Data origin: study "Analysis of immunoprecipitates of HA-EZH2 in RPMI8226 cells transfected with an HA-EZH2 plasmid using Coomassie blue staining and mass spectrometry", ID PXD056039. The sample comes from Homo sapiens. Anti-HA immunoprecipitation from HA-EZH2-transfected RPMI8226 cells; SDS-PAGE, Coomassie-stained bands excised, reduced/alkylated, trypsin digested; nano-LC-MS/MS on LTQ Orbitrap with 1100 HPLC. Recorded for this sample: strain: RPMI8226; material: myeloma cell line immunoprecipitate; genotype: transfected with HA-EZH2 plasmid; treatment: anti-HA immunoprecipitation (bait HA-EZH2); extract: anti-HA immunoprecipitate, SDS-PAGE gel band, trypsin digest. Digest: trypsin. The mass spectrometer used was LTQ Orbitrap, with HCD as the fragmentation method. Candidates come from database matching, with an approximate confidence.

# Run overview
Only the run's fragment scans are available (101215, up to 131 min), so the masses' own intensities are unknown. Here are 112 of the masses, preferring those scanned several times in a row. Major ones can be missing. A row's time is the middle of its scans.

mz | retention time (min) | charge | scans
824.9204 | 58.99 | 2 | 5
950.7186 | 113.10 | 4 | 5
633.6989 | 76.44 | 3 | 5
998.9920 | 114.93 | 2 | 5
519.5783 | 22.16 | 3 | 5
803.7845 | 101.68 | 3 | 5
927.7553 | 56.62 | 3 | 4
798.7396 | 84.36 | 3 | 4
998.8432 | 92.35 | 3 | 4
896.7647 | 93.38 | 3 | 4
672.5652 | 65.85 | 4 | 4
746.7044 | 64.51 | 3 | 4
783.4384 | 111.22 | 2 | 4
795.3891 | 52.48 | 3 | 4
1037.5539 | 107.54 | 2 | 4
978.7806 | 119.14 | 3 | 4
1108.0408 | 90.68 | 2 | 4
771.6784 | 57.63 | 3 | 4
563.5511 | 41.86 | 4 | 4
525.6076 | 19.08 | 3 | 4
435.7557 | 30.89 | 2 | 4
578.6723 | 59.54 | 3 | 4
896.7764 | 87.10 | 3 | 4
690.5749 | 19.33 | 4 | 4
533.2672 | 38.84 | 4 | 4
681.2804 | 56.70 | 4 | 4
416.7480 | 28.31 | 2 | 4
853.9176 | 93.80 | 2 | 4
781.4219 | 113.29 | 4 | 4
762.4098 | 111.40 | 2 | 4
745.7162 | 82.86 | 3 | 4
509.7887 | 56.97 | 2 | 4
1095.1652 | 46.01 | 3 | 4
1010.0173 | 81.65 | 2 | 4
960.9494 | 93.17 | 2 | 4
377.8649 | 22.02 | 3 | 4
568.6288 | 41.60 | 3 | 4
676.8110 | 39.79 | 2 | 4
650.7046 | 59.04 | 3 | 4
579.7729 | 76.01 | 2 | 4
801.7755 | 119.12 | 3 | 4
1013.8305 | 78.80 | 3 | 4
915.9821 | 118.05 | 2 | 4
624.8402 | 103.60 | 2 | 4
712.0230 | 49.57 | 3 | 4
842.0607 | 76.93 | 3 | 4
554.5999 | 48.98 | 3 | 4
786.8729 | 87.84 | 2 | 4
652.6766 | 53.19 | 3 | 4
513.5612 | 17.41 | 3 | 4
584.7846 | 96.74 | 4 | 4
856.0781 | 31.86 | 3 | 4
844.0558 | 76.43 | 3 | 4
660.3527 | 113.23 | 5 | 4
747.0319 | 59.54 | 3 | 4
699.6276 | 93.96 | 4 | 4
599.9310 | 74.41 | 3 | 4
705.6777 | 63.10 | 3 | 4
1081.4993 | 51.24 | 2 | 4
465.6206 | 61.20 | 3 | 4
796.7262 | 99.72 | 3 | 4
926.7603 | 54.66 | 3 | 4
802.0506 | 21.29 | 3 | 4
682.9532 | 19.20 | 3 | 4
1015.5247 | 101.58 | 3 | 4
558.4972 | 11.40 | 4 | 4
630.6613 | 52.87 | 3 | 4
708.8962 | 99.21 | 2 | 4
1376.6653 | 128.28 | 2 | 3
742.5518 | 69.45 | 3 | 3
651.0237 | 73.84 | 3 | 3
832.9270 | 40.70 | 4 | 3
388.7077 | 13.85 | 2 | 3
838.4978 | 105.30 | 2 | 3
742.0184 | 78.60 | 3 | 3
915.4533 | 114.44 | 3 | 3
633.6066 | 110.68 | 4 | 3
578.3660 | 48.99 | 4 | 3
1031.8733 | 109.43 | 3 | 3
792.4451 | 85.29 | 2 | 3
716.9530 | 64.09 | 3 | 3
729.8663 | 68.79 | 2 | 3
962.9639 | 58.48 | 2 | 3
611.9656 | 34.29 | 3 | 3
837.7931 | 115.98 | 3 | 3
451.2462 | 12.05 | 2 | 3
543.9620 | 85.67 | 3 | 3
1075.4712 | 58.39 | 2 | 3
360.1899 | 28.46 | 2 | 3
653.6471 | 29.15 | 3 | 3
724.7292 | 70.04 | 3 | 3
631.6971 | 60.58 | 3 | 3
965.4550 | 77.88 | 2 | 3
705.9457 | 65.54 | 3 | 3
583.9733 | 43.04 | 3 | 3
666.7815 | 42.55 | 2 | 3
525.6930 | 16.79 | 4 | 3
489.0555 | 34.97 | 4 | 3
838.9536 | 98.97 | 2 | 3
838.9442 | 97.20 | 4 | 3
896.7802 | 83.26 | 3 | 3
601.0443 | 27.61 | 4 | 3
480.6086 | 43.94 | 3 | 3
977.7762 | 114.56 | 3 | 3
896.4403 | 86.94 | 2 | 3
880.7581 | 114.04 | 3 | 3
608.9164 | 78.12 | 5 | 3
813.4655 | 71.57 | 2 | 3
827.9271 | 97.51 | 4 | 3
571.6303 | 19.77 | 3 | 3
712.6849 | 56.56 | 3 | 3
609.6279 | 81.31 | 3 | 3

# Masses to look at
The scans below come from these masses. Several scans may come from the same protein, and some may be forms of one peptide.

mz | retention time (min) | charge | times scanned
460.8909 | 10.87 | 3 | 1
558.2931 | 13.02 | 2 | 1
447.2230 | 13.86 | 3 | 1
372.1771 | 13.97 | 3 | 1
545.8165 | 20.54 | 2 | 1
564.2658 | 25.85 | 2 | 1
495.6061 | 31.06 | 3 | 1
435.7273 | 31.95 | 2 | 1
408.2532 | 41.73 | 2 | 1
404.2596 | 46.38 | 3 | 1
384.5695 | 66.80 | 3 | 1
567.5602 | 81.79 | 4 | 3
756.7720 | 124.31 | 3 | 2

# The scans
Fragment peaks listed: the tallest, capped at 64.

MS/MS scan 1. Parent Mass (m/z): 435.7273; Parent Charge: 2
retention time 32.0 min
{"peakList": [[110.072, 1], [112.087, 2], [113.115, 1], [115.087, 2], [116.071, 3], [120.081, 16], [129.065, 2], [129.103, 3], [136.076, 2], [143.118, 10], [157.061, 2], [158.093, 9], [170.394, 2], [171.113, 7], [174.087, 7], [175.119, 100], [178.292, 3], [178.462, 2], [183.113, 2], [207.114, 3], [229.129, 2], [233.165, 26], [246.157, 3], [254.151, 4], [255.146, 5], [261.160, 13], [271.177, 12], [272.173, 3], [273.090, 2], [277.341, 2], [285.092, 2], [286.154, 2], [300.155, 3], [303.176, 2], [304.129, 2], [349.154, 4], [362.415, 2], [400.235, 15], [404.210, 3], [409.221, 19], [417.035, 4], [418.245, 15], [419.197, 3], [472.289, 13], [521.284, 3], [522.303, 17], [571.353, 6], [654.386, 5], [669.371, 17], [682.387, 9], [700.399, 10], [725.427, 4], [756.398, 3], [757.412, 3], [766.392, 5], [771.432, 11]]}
Peptide candidates:
1. NSFLYAR (99%)
Source protein: Actin filament-associated protein 1-like 1 (AFAP1L1, Q8TED9)
Annotated peaks:
ion	m/z
y1	175.119
y2	246.157
y3	409.221
y4	522.303
y5	669.371
y6	756.398
b3	349.154
y1-NH3	158.093
y2-NH3	229.129
a2	174.087
int. FL-CO	233.165
int. FL	261.160
R-NH3 immonium	112.087
F immonium	120.081
Y immonium	136.076

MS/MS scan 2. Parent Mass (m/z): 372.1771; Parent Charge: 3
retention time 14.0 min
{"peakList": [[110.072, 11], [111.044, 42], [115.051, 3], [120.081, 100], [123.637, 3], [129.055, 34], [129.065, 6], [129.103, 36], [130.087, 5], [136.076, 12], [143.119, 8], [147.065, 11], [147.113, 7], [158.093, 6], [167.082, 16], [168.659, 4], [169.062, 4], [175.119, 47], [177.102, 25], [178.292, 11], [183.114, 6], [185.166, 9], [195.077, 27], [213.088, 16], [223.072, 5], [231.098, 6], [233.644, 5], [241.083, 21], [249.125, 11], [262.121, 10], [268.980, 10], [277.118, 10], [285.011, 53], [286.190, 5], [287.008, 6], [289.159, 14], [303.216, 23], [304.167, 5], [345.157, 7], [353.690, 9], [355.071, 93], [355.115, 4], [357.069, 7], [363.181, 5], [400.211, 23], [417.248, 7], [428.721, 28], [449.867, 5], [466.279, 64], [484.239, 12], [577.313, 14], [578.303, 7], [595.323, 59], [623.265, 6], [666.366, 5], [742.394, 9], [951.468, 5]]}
Peptide candidates:
1. EEGGFEYKR (99%)
Source protein: Coatomer subunit gamma-1 (COPG1, Q9Y678)
Annotated peaks:
ion	m/z
y1	175.119
y2	303.216
y3	466.279
y3²⁺	233.644
y4	595.323
y5	742.394
y6²⁺	400.211
y7²⁺	428.721
y1-NH3	158.093
y2-NH3	286.190
y4-H2O	577.313
y4-H2O²⁺	289.159
y8-H2O²⁺	484.239
b2-H2O	241.083
a2	231.098
int. GG	115.051
int. FE-CO	249.125
int. GGF	262.121
int. FE	277.118
F immonium	120.081
Y immonium	136.076

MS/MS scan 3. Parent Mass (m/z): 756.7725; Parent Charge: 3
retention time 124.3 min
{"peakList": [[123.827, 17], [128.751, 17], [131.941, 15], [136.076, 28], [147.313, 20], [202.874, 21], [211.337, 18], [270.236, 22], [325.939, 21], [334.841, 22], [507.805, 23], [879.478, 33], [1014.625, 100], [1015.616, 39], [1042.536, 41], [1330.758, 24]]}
Peptide candidates:
1. FYAKGALQYLVPILTQTLTK (60%)
2. none of these (40%)
Source protein: Importin subunit beta-1 (KPNB1, Q14974), if the peptide is right
Annotated peaks:
ion	m/z
y9	1014.625
y9²⁺	507.805
b8	879.478
b9	1042.536
Y immonium	136.076

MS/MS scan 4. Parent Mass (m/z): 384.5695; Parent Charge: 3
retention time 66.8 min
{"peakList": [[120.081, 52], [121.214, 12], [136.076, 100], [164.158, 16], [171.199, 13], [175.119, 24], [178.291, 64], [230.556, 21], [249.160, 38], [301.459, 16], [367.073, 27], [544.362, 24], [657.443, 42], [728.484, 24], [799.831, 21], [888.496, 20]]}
Peptide candidates:
1. YLFALQLKR (98%)
Source protein: FERM, ARHGEF and pleckstrin domain-containing protein 2 (FARP2, O94887)
Annotated peaks:
ion	m/z
y1	175.119
y4	544.362
y5	657.443
y6	728.484
a2	249.160
F immonium	120.081
Y immonium	136.076

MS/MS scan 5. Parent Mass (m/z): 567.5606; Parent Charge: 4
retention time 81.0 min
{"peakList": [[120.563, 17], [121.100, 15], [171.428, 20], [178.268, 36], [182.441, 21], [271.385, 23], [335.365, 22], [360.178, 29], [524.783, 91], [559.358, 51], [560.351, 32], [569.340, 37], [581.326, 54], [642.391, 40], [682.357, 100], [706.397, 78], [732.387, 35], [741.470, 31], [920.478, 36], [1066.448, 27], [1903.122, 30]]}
Peptide candidates:
1. KVQHQDALQISDVVM(ox)ASLLR (90%)
Source protein: Importin subunit beta-1 (KPNB1, Q14974)
Annotated peaks:
ion	m/z
y5	559.358
y6	706.397
b9²⁺	524.783
b10²⁺	581.326
b12²⁺	682.357
y7-CH4SO	741.470
b6-NH3²⁺	360.178

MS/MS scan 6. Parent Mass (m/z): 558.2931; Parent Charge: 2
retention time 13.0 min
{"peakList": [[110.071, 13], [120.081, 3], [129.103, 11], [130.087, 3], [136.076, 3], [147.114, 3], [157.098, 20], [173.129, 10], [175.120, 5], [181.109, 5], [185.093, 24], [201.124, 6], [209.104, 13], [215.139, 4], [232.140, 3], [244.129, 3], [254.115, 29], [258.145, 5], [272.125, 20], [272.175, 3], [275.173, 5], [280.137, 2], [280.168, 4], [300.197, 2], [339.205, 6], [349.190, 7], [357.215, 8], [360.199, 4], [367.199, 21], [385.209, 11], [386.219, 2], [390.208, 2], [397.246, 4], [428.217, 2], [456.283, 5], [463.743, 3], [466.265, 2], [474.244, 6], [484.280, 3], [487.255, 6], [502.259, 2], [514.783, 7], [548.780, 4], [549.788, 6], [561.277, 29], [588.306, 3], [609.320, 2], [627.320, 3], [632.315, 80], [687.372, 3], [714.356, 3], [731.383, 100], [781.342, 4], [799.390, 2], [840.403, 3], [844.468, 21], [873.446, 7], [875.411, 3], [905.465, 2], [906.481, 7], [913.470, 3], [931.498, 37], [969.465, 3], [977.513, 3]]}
Peptide candidates:
1. SPSIVASNQGR (99%)
Source protein: Actin filament-associated protein 1-like 1 (AFAP1L1, Q8TED9)
Annotated peaks:
ion	m/z
y1	175.120
y2	232.140
y3	360.199
y4	474.244
y5	561.277
y6	632.315
y7	731.383
y8	844.468
y9	931.498
y10²⁺	514.783
b2	185.093
b3	272.125
b4	385.209
b5	484.280
y7-NH3	714.356
b3-H2O	254.115
b4-H2O	367.199
b5-H2O	466.265
a2	157.098
a3	244.129
a4	357.215
a5	456.283
precursor-NH3²⁺	549.788
int. SI-CO	173.129
int. SI	201.124
int. VAS	258.145
int. PSIV	397.246

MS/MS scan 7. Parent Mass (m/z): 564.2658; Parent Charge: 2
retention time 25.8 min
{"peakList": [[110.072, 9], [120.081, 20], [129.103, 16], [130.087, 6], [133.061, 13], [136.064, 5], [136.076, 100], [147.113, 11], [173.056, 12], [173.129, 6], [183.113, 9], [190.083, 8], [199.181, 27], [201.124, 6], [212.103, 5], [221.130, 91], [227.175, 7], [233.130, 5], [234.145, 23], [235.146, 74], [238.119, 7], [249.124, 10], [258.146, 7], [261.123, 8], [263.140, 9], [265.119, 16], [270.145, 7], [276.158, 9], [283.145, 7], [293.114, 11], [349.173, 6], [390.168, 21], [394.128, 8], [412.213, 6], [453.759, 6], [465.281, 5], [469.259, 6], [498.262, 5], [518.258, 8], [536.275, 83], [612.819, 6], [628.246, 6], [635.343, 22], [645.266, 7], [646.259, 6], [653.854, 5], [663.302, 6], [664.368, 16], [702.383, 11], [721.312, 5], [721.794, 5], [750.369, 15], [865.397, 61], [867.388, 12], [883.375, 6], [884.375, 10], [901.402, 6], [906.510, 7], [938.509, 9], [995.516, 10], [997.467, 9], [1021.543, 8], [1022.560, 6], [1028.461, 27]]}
Peptide candidates:
1. VYDDVPYEK (99%)
Source protein: Actin filament-associated protein 1-like 1 (AFAP1L1, Q8TED9)
Annotated peaks:
ion	m/z
y1	147.113
y2	276.158
y4	536.275
y5	635.343
y6	750.369
y7	865.397
y8	1028.461
b2	263.140
y1-H2O	129.103
y1-NH3	130.087
y2-H2O	258.146
y4-H2O	518.258
a2	235.146
int. PY-CO	233.130
int. PY	261.123
int. YE-CO	265.119
int. YE	293.114
int. PYE	390.168
int. YDD	394.128
Y immonium	136.076

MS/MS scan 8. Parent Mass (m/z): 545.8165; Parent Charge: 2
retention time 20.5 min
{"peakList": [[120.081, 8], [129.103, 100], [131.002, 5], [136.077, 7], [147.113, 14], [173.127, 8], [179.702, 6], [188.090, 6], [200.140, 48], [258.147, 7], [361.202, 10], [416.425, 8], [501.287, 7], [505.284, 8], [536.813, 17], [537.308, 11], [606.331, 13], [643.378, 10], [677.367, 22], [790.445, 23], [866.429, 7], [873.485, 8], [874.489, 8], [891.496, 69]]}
Peptide candidates:
1. AKTLATWATK (99%)
Source protein: Importin subunit beta-1 (KPNB1, Q14974)
Annotated peaks:
ion	m/z
y1	147.113
y4	505.284
y5	606.331
y6	677.367
y7	790.445
y8	891.496
b2	200.140
y1-H2O	129.103
y8-H2O	873.485
y9-H2O²⁺	501.287
precursor-H2O²⁺	536.813
precursor-NH3²⁺	537.308
y8-H2O 13C	874.489

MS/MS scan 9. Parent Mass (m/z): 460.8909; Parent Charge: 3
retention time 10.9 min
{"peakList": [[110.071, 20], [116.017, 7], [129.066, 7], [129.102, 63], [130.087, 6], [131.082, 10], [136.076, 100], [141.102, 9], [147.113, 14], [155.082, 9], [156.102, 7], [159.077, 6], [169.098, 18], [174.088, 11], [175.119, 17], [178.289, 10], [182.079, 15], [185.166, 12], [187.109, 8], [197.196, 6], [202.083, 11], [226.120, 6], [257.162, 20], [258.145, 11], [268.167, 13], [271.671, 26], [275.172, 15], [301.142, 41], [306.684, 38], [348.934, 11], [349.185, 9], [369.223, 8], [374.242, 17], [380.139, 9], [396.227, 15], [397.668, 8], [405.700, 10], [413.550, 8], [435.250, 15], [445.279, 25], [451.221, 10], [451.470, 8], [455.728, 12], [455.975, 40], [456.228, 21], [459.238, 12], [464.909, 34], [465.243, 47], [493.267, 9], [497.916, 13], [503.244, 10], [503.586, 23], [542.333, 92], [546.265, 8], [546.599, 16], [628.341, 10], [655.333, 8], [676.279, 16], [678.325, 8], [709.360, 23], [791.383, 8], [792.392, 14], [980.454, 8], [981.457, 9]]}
Peptide candidates:
1. NSAKDC(cam)YPAVQK (99%)
Source protein: Importin subunit beta-1 (KPNB1, Q14974)
Annotated peaks:
ion	m/z
y1	147.113
y2	275.172
y3	374.242
y4	445.279
y5	542.333
y5²⁺	271.671
y8	980.454
b2	202.083
b6	676.279
y1-H2O	129.102
y1-NH3	130.087
y2-H2O	257.162
y2-NH3	258.145
y9-NH3²⁺	546.265
a2	174.088
int. PAV	268.167
int. PAVQ	396.227
Y immonium	136.076
y8 13C	981.457

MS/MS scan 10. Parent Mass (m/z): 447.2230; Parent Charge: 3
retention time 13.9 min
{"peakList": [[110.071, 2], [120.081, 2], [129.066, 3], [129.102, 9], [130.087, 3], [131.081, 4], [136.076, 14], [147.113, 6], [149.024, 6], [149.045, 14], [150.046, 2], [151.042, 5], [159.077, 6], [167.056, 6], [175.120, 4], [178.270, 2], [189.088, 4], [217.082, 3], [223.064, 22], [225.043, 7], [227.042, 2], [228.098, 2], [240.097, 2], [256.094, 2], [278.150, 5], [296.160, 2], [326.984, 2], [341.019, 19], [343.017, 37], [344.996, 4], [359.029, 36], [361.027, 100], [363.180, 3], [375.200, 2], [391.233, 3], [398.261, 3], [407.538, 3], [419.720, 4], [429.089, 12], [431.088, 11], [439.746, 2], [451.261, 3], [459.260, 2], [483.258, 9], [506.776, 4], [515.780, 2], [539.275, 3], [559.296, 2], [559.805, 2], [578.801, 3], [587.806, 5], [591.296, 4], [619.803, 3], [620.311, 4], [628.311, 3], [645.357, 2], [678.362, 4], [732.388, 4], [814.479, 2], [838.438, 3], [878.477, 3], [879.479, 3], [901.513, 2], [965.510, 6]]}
Peptide candidates:
1. TGSESSIDRLM(ox)K (90%)
Source protein: Coatomer subunit gamma-1 (COPG1, Q9Y678)
Annotated peaks:
ion	m/z
y1	147.113
y5	678.362
y7	878.477
y7²⁺	439.746
y8	965.510
y8²⁺	483.258
y10²⁺	591.296
y11²⁺	619.803
b2	159.077
y1-H2O	129.102
y1-NH3	130.087
y7-CH4SO	814.479
y8-CH4SO	901.513
y8-CH4SO²⁺	451.261
y10-CH4SO²⁺	559.296
y11-CH4SO²⁺	587.806
b3-H2O	228.098
a2	131.081

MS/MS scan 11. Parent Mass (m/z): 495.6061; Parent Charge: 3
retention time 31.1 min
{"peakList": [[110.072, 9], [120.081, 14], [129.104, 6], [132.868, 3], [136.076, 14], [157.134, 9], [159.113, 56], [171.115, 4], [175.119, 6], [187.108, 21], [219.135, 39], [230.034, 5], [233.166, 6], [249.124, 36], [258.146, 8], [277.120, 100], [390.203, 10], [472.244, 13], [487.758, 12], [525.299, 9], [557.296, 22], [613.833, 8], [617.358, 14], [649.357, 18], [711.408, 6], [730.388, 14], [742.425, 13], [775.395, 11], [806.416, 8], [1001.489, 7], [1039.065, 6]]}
Peptide candidates:
1. SVAIIGHSM(ox)GGLVAR via the M+1 peak (85%)
2. none of these (15%)
Source protein: GPI inositol-deacylase (PGAP1, Q75T13)
Annotated peaks:
ion	m/z
y1	175.119
y8	806.416
y9²⁺	472.244
y11²⁺	557.296
y12²⁺	613.833
y13²⁺	649.357
b2	187.108
b3	258.146
y8-CH4SO	742.425
y11-CH4SO²⁺	525.299
y13-CH4SO²⁺	617.358
a2	159.113
H immonium	110.072

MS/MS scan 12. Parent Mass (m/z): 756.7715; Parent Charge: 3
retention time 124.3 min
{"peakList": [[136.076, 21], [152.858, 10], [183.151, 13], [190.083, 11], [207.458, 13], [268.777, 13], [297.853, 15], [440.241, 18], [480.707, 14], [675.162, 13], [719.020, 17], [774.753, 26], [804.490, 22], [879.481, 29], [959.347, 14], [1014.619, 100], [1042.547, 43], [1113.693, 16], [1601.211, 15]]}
Peptide candidates:
1. FYAKGALQYLVPILTQTLTK (90%)
Source protein: Importin subunit beta-1 (KPNB1, Q14974)
Annotated peaks:
ion	m/z
y7	804.490
y9	1014.619
y10	1113.693
b8	879.481
b8²⁺	440.241
b9	1042.547
Y immonium	136.076

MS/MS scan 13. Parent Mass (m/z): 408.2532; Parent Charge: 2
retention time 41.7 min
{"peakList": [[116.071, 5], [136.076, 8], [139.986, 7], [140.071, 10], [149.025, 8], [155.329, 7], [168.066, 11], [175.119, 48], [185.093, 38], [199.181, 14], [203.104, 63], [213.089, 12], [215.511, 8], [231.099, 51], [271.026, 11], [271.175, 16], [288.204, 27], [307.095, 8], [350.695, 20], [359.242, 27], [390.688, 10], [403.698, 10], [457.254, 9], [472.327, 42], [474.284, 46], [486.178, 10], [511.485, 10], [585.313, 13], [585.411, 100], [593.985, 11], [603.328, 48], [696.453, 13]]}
Peptide candidates:
1. TELIALR (99%)
Source protein: Actin filament-associated protein 1-like 1 (AFAP1L1, Q8TED9)
Annotated peaks:
ion	m/z
y1	175.119
y2	288.204
y3	359.242
y4	472.327
y5	585.411
b2	231.099
y2-NH3	271.175
b2-H2O	213.089
a2	203.104

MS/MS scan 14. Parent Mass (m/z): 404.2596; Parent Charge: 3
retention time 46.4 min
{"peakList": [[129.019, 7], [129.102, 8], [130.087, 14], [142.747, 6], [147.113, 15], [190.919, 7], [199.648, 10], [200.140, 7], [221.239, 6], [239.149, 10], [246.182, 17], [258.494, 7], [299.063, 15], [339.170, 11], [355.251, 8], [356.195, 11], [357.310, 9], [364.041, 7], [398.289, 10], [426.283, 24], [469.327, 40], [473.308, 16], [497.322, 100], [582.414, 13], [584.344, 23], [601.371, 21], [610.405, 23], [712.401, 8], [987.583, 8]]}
Peptide candidates:
1. VRVAALQNLVK (99%)
Source protein: Importin subunit beta-1 (KPNB1, Q14974)
Annotated peaks:
ion	m/z
y1	147.113
y2	246.182
y4	473.308
y5	601.371
b3	355.251
b4	426.283
b5	497.322
b6	610.405
y1-H2O	129.102
y1-NH3	130.087
y5-NH3	584.344
b2-NH3	239.149
a4	398.289
a5	469.327
a6	582.414
int. LQN	356.195

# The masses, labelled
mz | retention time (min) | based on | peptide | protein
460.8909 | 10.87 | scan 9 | NSAKDC(cam)YPAVQK | KPNB1
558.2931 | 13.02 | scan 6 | SPSIVASNQGR | AFAP1L1
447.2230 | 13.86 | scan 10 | TGSESSIDRLM(ox)K | COPG1
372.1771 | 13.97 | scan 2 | EEGGFEYKR | COPG1
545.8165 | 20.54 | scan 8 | AKTLATWATK | KPNB1
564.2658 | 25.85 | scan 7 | VYDDVPYEK | AFAP1L1
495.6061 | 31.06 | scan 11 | SVAIIGHSM(ox)GGLVAR via the M+1 peak | PGAP1
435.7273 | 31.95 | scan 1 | NSFLYAR | AFAP1L1
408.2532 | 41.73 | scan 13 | TELIALR | AFAP1L1
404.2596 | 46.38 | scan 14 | VRVAALQNLVK | KPNB1
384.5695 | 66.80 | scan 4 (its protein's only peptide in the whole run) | YLFALQLKR | FARP2 (rests on one peptide)
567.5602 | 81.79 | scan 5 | KVQHQDALQISDVVM(ox)ASLLR | KPNB1
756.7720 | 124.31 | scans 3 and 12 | FYAKGALQYLVPILTQTLTK | KPNB1

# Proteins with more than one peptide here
- Scans 1, 6, 7 and 13: 4 peptides of Actin filament-associated protein 1-like 1 (AFAP1L1, Q8TED9). These scans cover residues 539-545, 556-564, 638-644 and 745-755 of its 768 residues.
- Scans 2 and 10: 2 peptides of Coatomer subunit gamma-1 (COPG1, Q9Y678). These scans cover residues 351-362 and 407-415 of its 874 residues.
- Scans 5, 8, 9, 12 and 14: 5 peptides of Importin subunit beta-1 (KPNB1, Q14974). These scans cover residues 233-243, 313-332, 538-549, 594-613 and 858-867 of its 876 residues. Scan 3 may belong here too.